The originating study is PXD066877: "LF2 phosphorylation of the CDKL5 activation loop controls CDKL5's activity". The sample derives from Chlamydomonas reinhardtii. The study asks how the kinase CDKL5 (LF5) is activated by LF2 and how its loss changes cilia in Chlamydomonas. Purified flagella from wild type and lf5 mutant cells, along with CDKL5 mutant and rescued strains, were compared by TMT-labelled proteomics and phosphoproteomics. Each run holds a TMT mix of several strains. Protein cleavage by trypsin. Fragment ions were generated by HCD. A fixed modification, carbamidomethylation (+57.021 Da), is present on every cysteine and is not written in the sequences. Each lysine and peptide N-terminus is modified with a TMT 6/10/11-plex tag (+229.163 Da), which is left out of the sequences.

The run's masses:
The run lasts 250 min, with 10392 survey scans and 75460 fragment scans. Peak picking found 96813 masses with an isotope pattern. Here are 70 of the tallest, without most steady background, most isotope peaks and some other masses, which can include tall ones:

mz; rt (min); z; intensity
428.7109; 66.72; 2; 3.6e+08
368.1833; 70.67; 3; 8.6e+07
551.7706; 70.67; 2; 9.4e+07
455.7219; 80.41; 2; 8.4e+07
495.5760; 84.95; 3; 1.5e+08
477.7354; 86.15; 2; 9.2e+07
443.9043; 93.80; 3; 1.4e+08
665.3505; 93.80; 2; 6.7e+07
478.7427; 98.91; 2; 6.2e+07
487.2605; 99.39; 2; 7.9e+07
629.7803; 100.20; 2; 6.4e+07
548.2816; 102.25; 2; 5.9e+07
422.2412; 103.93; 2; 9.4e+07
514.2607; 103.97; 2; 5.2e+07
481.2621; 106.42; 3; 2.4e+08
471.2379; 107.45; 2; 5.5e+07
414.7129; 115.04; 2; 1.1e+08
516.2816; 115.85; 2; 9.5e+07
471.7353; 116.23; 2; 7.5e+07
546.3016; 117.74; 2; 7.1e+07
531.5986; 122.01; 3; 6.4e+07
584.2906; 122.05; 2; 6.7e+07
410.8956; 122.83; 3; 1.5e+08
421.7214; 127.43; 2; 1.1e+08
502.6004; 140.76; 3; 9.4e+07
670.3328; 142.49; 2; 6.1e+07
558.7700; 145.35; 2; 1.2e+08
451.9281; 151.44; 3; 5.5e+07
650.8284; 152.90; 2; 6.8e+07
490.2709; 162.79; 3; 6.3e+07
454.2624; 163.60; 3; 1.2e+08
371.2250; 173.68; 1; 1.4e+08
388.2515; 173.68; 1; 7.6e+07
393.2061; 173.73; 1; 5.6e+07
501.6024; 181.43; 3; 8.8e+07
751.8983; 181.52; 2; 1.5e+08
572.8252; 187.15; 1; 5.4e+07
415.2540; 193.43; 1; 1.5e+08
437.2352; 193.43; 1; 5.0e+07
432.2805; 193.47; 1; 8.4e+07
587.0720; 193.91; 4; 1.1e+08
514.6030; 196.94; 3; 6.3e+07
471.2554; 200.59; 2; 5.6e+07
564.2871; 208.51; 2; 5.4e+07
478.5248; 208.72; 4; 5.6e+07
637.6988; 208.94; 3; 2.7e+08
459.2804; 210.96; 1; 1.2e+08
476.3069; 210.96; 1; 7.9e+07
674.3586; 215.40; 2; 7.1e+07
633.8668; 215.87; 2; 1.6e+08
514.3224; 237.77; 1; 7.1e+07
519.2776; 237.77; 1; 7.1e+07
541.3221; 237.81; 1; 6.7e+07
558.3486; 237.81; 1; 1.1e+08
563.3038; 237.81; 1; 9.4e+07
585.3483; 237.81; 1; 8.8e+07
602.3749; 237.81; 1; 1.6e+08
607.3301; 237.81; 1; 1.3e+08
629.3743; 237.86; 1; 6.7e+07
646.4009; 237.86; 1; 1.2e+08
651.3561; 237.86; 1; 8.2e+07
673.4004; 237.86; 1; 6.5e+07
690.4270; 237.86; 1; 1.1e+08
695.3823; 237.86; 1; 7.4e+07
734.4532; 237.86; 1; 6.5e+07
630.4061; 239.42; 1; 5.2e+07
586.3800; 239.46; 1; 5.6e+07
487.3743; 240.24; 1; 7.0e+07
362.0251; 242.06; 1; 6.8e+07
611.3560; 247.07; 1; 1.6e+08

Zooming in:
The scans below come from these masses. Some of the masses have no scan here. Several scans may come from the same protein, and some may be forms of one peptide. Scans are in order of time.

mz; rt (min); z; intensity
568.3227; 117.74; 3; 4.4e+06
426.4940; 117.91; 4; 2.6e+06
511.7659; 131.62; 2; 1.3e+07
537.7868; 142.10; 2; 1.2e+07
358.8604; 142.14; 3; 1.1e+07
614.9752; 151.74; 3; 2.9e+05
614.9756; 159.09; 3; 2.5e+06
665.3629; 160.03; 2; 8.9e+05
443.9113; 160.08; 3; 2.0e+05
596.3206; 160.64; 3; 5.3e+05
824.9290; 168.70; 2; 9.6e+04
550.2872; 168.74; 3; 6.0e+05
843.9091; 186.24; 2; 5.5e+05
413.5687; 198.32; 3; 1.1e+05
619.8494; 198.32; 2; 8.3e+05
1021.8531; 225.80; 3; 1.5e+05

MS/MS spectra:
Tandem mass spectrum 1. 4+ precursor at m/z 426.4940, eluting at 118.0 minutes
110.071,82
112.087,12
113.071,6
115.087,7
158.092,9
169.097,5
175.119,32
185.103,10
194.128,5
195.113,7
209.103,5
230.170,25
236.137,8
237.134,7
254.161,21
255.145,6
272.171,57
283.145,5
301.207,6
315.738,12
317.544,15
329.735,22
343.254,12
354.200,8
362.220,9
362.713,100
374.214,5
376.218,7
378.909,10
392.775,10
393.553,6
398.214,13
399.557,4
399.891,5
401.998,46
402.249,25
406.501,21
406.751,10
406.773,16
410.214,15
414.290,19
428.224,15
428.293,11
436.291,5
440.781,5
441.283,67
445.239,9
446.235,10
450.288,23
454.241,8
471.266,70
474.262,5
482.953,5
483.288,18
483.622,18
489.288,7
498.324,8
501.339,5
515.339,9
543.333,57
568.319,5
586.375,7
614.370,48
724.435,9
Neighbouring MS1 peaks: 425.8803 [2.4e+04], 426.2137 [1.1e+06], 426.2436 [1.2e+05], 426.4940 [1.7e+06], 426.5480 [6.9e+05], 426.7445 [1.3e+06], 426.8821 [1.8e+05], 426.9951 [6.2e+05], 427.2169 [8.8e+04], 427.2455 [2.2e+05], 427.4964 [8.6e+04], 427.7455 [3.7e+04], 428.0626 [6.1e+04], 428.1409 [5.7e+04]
Sequence: AKPGS(ph)PRPAAGR (secure)
Identified fragments: 112.087 is immonium R-NH3 | 158.092 is y1-NH3 | 175.119 is y1 | 230.170 is tag ion | 236.137 is y5++ | 301.207 is b1 | 329.735 is b2++ | 354.200 is y7-NH3++ | 362.713 is y7++ | 374.214 is y4 | 401.998 is prec-H3PO4++++ | 402.249 is prec-H3PO4++++ M+1 | 406.773 is b4++ | 441.283 is b5-H3PO4++ | 454.241 is y5-NH3 | 471.266 is y5 | 474.262 is y10-H3PO4++ | 568.319 is prec+++

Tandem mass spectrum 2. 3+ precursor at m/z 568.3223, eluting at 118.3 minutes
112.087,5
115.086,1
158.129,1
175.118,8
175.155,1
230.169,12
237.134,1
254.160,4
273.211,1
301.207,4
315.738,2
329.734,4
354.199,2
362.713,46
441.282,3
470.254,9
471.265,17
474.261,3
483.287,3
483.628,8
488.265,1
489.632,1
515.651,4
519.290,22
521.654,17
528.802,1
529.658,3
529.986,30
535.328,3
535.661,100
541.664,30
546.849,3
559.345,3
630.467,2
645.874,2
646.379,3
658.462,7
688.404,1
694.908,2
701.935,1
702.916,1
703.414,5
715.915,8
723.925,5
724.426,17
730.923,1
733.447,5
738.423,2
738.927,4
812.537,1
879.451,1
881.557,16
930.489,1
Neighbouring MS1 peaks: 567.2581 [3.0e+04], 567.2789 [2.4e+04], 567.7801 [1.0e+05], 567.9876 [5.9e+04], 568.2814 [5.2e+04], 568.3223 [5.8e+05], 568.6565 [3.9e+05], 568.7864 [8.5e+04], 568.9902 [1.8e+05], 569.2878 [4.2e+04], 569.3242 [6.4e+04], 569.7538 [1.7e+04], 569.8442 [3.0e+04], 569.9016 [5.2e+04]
The same neutral mass as scan 1, in a different charge state and at about the same time. Shared peaks include scan 1's b1, b2++, y1, y5 and y7++.
Sequence: AKPGS(ph)PRPAAGR (secure)
Identified fragments: 112.087 is immonium R-NH3 | 175.118 is y1 | 230.169 is tag ion | 254.160 is int. PR | 273.211 is a1 | 301.207 is b1 | 329.734 is b2++ | 354.199 is y7-NH3++ | 362.713 is y7++ | 441.282 is b5-H3PO4++ | 471.265 is y5 | 474.261 is y10-H3PO4++ | 535.661 is prec-H3PO4+++ | 630.467 is a2 | 658.462 is b2 | 724.426 is y7 | 812.537 is b4 | 881.557 is b5-H3PO4

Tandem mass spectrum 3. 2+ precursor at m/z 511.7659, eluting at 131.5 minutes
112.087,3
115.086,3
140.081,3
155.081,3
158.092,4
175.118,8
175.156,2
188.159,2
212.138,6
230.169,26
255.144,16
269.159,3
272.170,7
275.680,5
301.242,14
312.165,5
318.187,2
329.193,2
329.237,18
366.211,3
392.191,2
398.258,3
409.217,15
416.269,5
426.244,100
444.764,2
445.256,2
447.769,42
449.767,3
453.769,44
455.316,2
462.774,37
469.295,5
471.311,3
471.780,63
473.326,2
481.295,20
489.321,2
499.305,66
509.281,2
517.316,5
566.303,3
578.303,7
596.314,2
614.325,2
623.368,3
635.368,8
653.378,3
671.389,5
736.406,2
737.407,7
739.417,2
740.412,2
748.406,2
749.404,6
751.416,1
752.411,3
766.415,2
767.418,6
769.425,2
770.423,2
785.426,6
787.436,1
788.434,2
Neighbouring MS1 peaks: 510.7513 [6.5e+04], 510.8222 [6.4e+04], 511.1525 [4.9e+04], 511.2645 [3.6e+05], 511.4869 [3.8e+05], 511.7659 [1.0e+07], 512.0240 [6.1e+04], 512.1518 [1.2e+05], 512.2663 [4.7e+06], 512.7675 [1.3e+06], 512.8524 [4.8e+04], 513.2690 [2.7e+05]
Sequence: VST(ph)PGPR (probable); or VS(ph)TPGPR (outside chance)
Identified fragments (first sequence): 112.087 is immonium R-NH3 | 155.081 is int. PG | 158.092 is y1-NH3 | 175.118 is y1 | 230.169 is tag ion | 255.144 is y2-NH3 | 272.170 is y2 | 301.242 is a1 | 312.165 is y3-NH3 | 329.193 is y3 | 329.237 is b1 | 398.258 is b2-H2O | 409.217 is y4-NH3 | 416.269 is b2 | 426.244 is y4 | 462.774 is prec-H3PO4++ | 499.305 is b3-H3PO4 | 509.281 is y5-H3PO4 | 596.314 is y6-H3PO4 | 653.378 is b5-H3PO4

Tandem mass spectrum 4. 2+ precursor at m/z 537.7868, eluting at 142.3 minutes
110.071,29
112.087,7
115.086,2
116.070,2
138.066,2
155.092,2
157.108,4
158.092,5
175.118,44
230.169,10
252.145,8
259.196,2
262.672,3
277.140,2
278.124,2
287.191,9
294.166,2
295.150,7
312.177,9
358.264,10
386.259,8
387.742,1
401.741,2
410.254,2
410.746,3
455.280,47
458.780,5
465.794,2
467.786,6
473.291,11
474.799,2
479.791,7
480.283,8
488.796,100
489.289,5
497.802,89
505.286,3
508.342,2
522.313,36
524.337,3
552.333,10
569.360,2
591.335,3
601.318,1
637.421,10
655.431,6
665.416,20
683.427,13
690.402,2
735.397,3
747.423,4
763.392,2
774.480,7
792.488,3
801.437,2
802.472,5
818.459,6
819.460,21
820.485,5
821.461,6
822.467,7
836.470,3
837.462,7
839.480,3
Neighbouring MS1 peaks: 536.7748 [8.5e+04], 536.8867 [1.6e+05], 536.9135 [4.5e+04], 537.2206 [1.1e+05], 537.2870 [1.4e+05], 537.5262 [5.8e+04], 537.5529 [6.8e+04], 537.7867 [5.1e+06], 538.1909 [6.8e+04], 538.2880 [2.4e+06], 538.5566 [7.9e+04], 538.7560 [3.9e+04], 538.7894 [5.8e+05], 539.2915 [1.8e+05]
Sequence: GVS(ph)PLHR (secure)
Identified fragments: 110.071 is immonium H | 112.087 is immonium R-NH3 | 157.108 is y1-H2O | 158.092 is y1-NH3 | 175.118 is y1 | 230.169 is tag ion | 259.196 is a1 | 287.191 is b1 | 294.166 is y2-H2O | 295.150 is y2-NH3 | 312.177 is y2 | 358.264 is a2 | 386.259 is b2 | 401.741 is b6-H3PO4++ | 455.280 is b3-H3PO4 | 488.796 is prec-H3PO4++ | 505.286 is y4-NH3 | 522.313 is y4 | 552.333 is b4-H3PO4 | 591.335 is y5-H3PO4 | 665.416 is b5-H3PO4 | 690.402 is y6-H3PO4 | 735.397 is a5 | 763.392 is b5 | 802.472 is b6-H3PO4

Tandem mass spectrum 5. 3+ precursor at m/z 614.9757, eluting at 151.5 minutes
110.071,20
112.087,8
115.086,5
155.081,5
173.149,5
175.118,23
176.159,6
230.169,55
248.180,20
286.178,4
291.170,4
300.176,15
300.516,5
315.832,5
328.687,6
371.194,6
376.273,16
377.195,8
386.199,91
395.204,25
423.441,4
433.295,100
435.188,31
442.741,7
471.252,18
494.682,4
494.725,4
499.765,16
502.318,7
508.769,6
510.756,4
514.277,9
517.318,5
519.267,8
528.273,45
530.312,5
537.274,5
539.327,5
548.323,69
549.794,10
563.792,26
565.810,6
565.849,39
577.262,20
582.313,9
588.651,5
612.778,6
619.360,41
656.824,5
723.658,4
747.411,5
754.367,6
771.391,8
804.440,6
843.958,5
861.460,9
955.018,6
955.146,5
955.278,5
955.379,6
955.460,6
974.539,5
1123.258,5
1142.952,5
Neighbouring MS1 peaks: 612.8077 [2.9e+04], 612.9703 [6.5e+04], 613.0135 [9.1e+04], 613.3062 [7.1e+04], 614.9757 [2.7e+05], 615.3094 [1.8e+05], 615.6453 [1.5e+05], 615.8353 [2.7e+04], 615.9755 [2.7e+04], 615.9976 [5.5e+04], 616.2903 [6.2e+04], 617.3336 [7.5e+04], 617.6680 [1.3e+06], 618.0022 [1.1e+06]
Sequence: RGSS(ph)GDLGGGAADGK (favoured); or RGS(ph)SGDLGGGAADGK (outside chance)
Identified fragments (first sequence): 112.087 is immonium R-NH3 | 230.169 is tag ion | 300.176 is b4-H3PO4++ | 328.687 is b5-H3PO4++ | 376.273 is y1 | 386.199 is b6-H3PO4++ | 433.295 is y2 | 435.188 is b6++ | 442.741 is b7-H3PO4++ | 471.252 is b8-H3PO4++ | 499.765 is b9-H3PO4++ | 528.273 is b10-H3PO4++ | 530.312 is y3-H2O | 548.323 is y3 | 563.792 is b11-H3PO4++ | 577.262 is b10++ | 582.313 is prec-H3PO4+++ | 612.778 is b11++ | 619.360 is y4 | 656.824 is b13-H3PO4++ | 747.411 is y6 | 771.391 is b6-H3PO4 | 804.440 is y7 | 861.460 is y8 | 974.539 is y9

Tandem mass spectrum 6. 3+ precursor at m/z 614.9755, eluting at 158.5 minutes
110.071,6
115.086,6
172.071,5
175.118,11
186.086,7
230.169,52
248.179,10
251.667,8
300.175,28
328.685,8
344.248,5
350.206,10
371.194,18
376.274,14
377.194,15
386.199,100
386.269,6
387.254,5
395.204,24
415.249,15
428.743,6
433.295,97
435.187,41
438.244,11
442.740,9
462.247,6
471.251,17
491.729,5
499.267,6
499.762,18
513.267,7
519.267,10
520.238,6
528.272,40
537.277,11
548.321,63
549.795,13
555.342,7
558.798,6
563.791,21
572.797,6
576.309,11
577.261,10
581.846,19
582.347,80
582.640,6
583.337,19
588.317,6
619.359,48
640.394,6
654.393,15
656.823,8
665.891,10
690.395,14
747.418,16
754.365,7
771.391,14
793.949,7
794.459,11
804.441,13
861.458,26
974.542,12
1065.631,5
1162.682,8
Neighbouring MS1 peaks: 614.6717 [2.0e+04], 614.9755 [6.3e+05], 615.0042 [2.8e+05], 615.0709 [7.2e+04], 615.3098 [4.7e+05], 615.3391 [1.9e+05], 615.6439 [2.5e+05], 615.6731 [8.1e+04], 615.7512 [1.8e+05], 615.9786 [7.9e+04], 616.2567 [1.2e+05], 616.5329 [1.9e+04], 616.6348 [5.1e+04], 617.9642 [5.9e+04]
Sequence: RGSS(ph)GDLGGGAADGK (favoured); or RGS(ph)SGDLGGGAADGK (outside chance)
Identified fragments (first sequence): 172.071 is int. GGG | 186.086 is int. GGA | 230.169 is tag ion | 300.175 is b4-H3PO4++ | 328.685 is b5-H3PO4++ | 376.274 is y1 | 386.199 is b6-H3PO4++ | 386.269 is b1 | 433.295 is y2 | 435.187 is b6++ | 442.740 is b7-H3PO4++ | 471.251 is b8-H3PO4++ | 491.729 is b7++ | 499.762 is b9-H3PO4++ | 520.238 is b8++ | 528.272 is b10-H3PO4++ | 548.321 is y3 | 563.791 is b11-H3PO4++ | 577.261 is b10++ | 619.359 is y4 | 656.823 is b13-H3PO4++ | 690.395 is y5 | 747.418 is y6 | 771.391 is b6-H3PO4 | 804.441 is y7 | 861.458 is y8 | 974.542 is y9

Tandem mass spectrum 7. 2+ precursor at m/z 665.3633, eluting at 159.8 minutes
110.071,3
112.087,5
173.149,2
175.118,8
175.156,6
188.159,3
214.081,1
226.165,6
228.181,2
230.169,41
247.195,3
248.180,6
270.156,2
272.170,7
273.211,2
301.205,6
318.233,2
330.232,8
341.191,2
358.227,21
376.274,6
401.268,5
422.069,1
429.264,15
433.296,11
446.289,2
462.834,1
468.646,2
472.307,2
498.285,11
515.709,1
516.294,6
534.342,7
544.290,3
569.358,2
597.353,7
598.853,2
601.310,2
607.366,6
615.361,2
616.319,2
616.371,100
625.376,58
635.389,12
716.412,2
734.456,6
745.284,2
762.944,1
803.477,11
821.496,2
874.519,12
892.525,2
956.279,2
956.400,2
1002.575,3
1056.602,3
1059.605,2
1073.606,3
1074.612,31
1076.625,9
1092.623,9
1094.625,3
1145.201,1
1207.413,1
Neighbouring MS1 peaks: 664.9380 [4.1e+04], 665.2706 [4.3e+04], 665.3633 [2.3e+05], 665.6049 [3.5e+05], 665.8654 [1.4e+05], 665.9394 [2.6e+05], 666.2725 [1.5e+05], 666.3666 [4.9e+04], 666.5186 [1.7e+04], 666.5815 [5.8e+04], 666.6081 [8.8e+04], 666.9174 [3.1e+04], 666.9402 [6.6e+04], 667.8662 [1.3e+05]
Sequence: QAS(ph)VTTGK (probable)
Identified fragments: 230.169 is tag ion | 330.232 is a1 | 358.227 is b1 | 376.274 is y1 | 401.268 is a2 | 429.264 is b2 | 433.296 is y2 | 498.285 is b3-H3PO4 | 534.342 is y3 | 597.353 is b4-H3PO4 | 616.371 is prec-H3PO4++ | 635.389 is y4 | 734.456 is y5 | 803.477 is y6-H3PO4 | 874.519 is y7-H3PO4

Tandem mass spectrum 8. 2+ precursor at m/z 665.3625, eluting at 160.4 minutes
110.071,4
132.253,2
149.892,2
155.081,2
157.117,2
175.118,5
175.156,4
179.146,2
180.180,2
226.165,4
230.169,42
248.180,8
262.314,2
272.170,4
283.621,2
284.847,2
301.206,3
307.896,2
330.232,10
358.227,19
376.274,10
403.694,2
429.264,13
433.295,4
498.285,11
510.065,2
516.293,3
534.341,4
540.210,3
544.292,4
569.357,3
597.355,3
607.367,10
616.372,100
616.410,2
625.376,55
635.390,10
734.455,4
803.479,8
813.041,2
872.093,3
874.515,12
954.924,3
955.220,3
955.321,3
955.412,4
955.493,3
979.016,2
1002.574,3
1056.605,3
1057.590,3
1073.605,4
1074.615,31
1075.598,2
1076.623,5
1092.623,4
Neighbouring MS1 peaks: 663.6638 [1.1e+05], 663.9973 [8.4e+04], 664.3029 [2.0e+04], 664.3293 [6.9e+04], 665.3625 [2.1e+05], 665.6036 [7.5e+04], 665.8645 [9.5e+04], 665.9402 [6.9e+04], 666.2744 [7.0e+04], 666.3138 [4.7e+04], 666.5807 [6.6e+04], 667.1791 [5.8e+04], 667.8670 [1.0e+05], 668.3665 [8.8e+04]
The same precursor as scan 7. The peaks in common include scan 7's b1, b2, y1, y2, y3, y4 and y5.
Sequence: QAS(ph)VTTGK (secure)
Identified fragments: 230.169 is tag ion | 330.232 is a1 | 358.227 is b1 | 376.274 is y1 | 429.264 is b2 | 433.295 is y2 | 498.285 is b3-H3PO4 | 534.341 is y3 | 597.355 is b4-H3PO4 | 616.372 is prec-H3PO4++ | 635.390 is y4 | 734.455 is y5 | 803.479 is y6-H3PO4 | 874.515 is y7-H3PO4

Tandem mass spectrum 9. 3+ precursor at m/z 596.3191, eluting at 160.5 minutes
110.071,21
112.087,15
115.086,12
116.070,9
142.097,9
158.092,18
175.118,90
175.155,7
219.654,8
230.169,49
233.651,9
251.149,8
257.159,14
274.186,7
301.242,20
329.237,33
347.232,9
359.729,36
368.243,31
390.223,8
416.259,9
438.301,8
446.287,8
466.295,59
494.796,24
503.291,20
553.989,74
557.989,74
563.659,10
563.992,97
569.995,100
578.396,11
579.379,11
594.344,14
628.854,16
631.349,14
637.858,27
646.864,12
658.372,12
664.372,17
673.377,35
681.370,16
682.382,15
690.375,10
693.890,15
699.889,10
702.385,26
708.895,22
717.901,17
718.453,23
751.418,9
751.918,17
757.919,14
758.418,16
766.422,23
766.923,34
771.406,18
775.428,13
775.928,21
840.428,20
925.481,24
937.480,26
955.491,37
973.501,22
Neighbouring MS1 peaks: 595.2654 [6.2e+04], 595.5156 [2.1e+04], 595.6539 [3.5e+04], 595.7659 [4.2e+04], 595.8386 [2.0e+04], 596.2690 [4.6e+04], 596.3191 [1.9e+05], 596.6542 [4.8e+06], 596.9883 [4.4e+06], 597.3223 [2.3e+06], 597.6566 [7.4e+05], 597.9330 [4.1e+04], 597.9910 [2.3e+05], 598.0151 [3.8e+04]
Sequence: VHS(ph)SMYKQLR (outside chance); or VHSSMY(ph)KQLR (outside chance); or VHSS(ph)MYKQLR (outside chance)
Identified fragments (first sequence): 110.071 is immonium H | 112.087 is immonium R-NH3 | 158.092 is y1-NH3 | 175.118 is y1 | 230.169 is tag ion | 233.651 is b2++ | 301.242 is a1 | 329.237 is b1 | 416.259 is y3 | 438.301 is a2 | 466.295 is b2 | 563.659 is prec-H3PO4+++

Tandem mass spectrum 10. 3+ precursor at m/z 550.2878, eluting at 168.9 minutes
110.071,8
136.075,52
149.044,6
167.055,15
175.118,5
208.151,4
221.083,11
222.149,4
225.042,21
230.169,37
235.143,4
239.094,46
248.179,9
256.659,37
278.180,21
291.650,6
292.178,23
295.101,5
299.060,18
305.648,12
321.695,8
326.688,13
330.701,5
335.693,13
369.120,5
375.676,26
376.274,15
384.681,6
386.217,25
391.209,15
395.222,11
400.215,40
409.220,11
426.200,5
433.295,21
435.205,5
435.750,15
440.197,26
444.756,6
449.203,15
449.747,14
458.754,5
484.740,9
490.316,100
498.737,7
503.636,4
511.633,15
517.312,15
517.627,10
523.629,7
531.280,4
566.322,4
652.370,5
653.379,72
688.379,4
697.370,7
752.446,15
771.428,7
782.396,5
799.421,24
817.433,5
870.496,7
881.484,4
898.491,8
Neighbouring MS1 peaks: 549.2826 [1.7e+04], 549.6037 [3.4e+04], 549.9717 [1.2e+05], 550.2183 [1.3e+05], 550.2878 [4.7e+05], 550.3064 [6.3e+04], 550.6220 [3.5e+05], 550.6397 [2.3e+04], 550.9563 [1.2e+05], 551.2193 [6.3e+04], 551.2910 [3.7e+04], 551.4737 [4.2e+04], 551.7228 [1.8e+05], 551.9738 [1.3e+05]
Sequence: RGS(ph)ASEVYGGK (secure)
Identified fragments: 136.075 is immonium Y | 222.149 is b2++ | 230.169 is tag ion | 256.659 is b3-H3PO4++ | 292.178 is b4-H3PO4++ | 305.648 is b3++ | 335.693 is b5-H3PO4++ | 375.676 is b5-H2O++ | 376.274 is y1 | 384.681 is b5++ | 400.215 is b6-H3PO4++ | 433.295 is y2 | 440.197 is b6-H2O++ | 449.203 is b6++ | 449.747 is b7-H3PO4++ | 490.316 is y3 | 498.737 is b7++ | 517.627 is prec-H3PO4+++ | 531.280 is b8-H3PO4++ | 653.379 is y4 | 752.446 is y5 | 799.421 is b6-H3PO4 | 881.484 is y6 | 898.491 is b7-H3PO4

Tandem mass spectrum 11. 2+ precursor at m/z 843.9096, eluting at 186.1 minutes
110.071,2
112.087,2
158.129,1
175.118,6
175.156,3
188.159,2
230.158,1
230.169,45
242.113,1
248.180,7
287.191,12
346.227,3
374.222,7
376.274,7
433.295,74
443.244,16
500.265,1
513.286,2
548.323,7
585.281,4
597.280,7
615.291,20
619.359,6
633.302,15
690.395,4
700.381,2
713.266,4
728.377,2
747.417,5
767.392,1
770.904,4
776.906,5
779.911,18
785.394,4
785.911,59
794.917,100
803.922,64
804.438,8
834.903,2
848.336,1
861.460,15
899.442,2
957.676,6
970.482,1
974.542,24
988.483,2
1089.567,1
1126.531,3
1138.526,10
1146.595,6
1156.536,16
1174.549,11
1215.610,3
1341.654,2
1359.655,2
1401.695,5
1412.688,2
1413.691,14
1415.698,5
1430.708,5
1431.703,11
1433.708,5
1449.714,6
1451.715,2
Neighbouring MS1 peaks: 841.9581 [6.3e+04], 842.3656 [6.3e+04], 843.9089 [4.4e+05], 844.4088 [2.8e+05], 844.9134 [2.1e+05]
Sequence: GSS(ph)GDLGGGAADGK (secure)
Identified fragments: 230.169 is tag ion | 287.191 is b1 | 346.227 is a2 | 374.222 is b2 | 376.274 is y1 | 433.295 is y2 | 443.244 is b3-H3PO4 | 500.265 is b4-H3PO4 | 548.323 is y3 | 615.291 is b5-H3PO4 | 619.359 is y4 | 690.395 is y5 | 713.266 is b5 | 728.377 is b6-H3PO4 | 747.417 is y6 | 785.394 is b7-H3PO4 | 794.917 is prec-H3PO4++ | 804.438 is y7 | 834.903 is prec-H2O++ | 861.460 is y8 | 899.442 is b9-H3PO4 | 970.482 is b10-H3PO4 | 974.542 is y9 | 1089.567 is y10 | 1146.595 is y11 | 1156.536 is b12-H3PO4 | 1215.610 is y12-H3PO4

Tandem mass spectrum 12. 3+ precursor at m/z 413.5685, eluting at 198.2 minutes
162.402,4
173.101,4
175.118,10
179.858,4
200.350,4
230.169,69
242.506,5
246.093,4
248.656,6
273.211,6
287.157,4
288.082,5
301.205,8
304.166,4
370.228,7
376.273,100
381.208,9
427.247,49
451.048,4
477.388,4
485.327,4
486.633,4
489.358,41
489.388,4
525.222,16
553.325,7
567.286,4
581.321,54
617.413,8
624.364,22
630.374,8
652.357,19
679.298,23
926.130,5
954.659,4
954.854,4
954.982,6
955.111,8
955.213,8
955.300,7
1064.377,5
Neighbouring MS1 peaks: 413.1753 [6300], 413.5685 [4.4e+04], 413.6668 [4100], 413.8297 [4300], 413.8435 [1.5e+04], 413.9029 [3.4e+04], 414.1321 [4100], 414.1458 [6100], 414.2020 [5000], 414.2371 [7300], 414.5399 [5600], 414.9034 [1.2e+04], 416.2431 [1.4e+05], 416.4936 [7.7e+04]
Sequence: AS(ph)GPGALK (secure)
Identified fragments: 230.169 is tag ion | 273.211 is a1 | 301.205 is b1 | 370.228 is b2-H3PO4 | 376.273 is y1 | 427.247 is b3-H3PO4 | 489.358 is y2 | 525.222 is b3 | 581.321 is b5-H3PO4 | 617.413 is y4 | 652.357 is b6-H3PO4 | 679.298 is b5

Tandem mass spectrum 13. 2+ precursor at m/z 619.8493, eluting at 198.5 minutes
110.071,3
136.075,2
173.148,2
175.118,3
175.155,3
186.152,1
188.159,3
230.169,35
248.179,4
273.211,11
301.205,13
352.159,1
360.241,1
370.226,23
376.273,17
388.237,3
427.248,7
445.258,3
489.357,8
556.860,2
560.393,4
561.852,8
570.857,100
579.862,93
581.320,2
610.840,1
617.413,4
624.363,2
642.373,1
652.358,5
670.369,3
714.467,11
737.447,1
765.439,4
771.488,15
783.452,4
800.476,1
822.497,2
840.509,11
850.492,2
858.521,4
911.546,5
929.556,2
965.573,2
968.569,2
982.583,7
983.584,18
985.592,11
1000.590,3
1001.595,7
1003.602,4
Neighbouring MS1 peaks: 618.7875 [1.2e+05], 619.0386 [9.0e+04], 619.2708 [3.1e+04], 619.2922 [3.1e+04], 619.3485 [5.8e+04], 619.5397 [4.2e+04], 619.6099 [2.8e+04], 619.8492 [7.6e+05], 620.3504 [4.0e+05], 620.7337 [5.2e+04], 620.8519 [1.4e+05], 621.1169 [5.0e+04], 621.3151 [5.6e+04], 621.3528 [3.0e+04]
The same neutral mass as scan 12, in a different charge state and at about the same time. Recurring here: that scan's b1, y1, y2 and y4.
Sequence: AS(ph)GPGALK (secure)
Identified fragments: 230.169 is tag ion | 273.211 is a1 | 301.205 is b1 | 370.226 is b2-H3PO4 | 376.273 is y1 | 427.248 is b3-H3PO4 | 489.357 is y2 | 560.393 is y3 | 570.857 is prec-H3PO4++ | 581.320 is b5-H3PO4 | 610.840 is prec-H2O++ | 617.413 is y4 | 652.358 is b6-H3PO4 | 714.467 is y5 | 765.439 is b7-H3PO4 | 771.488 is y6 | 840.509 is y7-H3PO4

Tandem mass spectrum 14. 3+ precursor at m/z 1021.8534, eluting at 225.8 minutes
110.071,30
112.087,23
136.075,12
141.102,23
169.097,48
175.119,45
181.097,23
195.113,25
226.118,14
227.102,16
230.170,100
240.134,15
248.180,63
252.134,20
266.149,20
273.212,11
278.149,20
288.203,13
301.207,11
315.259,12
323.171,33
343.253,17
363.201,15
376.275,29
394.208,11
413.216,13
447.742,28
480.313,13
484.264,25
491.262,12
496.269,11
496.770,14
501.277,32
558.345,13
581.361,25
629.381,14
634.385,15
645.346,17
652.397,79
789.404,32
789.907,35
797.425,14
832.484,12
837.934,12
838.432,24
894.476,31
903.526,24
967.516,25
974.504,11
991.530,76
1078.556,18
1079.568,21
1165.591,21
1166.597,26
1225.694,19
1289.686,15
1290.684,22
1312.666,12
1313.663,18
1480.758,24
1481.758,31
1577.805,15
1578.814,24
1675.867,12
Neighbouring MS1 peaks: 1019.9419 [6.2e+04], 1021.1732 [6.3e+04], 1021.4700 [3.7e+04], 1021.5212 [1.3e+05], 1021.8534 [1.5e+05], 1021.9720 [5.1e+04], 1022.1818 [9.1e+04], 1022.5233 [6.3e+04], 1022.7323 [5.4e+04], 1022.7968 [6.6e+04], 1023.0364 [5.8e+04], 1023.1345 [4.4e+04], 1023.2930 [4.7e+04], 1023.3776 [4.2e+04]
Sequence: LHTAPM(ox)APAAT(ph)PPPAFSSPPPAQPSAAR at M+2 (probable)
Identified fragments: 110.071 is immonium H | 112.087 is immonium R-NH3 | 141.102 is int. AP-CO | 169.097 is int. AP | 175.119 is y1 | 195.113 is int. PP | 226.118 is int. QP | 230.170 is tag ion | 240.134 is int. APA | 266.149 is int. PPA | 315.259 is a1 | 343.253 is b1 | 363.201 is int. PPPA | 394.208 is int. PPAQ | 413.216 is int. PPAF | 447.742 is y9++ | 480.313 is b2 | 484.264 is b7++ | 491.262 is int. PPPAQ | 496.269 is y10++ | 496.770 is y10++ M+1 | 501.277 is y5 | 581.361 is b3 | 634.385 is b4-H2O | 645.346 is b11-H3PO4++ | 652.397 is b4 | 789.404 is y16++ | 789.907 is y16++ M+1 | 797.425 is y8 | 832.484 is b6-CH4SO | 837.934 is y17++ | 838.432 is y17++ M+1 | 894.476 is y9 | 903.526 is b7-CH4SO | 967.516 is b7 | 974.504 is y10-NH3 | 991.530 is y10 | 1078.556 is y11 | 1079.568 is y11 M+1 | 1165.591 is y12 | 1166.597 is y12 M+1 | 1289.686 is b11-H3PO4 | 1290.684 is b11-H3PO4 M+1 | 1312.666 is y13 | 1313.663 is y13 M+1 | 1480.758 is y15 | 1481.758 is y15 M+1 | 1577.805 is y16 | 1578.814 is y16 M+1

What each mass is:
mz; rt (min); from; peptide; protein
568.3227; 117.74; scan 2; AKPGS(ph)PRPAAGR; TmcB/TmcC TPR repeats domain-containing protein (A0A2K3E4W9)
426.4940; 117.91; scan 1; AKPGS(ph)PRPAAGR; TmcB/TmcC TPR repeats domain-containing protein (A0A2K3E4W9)
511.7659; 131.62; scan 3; VST(ph)PGPR (site uncertain); TmcB/TmcC TPR repeats domain-containing protein (A0A2K3E4W9)
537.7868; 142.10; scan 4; GVS(ph)PLHR; TmcB/TmcC TPR repeats domain-containing protein (A0A2K3E4W9)
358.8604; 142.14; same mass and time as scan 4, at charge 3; GVS(ph)PLHR; TmcB/TmcC TPR repeats domain-containing protein (A0A2K3E4W9)
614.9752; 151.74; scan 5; RGSS(ph)GDLGGGAADGK (site uncertain); TmcB/TmcC TPR repeats domain-containing protein (A0A2K3E4W9)
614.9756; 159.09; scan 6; RGSS(ph)GDLGGGAADGK (site uncertain); TmcB/TmcC TPR repeats domain-containing protein (A0A2K3E4W9)
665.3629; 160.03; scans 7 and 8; QAS(ph)VTTGK; TmcB/TmcC TPR repeats domain-containing protein (A0A2K3E4W9)
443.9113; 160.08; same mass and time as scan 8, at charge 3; QAS(ph)VTTGK; TmcB/TmcC TPR repeats domain-containing protein (A0A2K3E4W9)
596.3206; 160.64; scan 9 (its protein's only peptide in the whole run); VHS(ph)SMYKQLR (only a guess); Flavin-containing monooxygenase (A0A2K3DWT2), if the peptide is right (rests on one peptide)
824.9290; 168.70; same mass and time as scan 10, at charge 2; RGS(ph)ASEVYGGK; TmcB/TmcC TPR repeats domain-containing protein (A0A2K3E4W9)
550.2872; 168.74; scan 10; RGS(ph)ASEVYGGK; TmcB/TmcC TPR repeats domain-containing protein (A0A2K3E4W9)
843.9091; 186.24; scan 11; GSS(ph)GDLGGGAADGK; TmcB/TmcC TPR repeats domain-containing protein (A0A2K3E4W9)
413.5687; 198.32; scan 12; AS(ph)GPGALK; TmcB/TmcC TPR repeats domain-containing protein (A0A2K3E4W9)
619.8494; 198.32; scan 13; AS(ph)GPGALK; TmcB/TmcC TPR repeats domain-containing protein (A0A2K3E4W9)
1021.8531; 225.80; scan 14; LHTAPM(ox)APAAT(ph)PPPAFSSPPPAQPSAAR at M+2; TmcB/TmcC TPR repeats domain-containing protein (A0A2K3E4W9)

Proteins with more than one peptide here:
- Scans 1, 2, 3, 4, 5, 6, 7, 8, 10, 11, 12, 13 and 14: 9 peptides of TmcB/TmcC TPR repeats domain-containing protein (CHLRE_01g004157v5, A0A2K3E4W9). These scans cover residues 1103-1109, 1302-1329, 1553-1564, 1670-1677, 2090-2100, 2107-2121, 2169-2175 and 2549-2556 of its 2562 residues.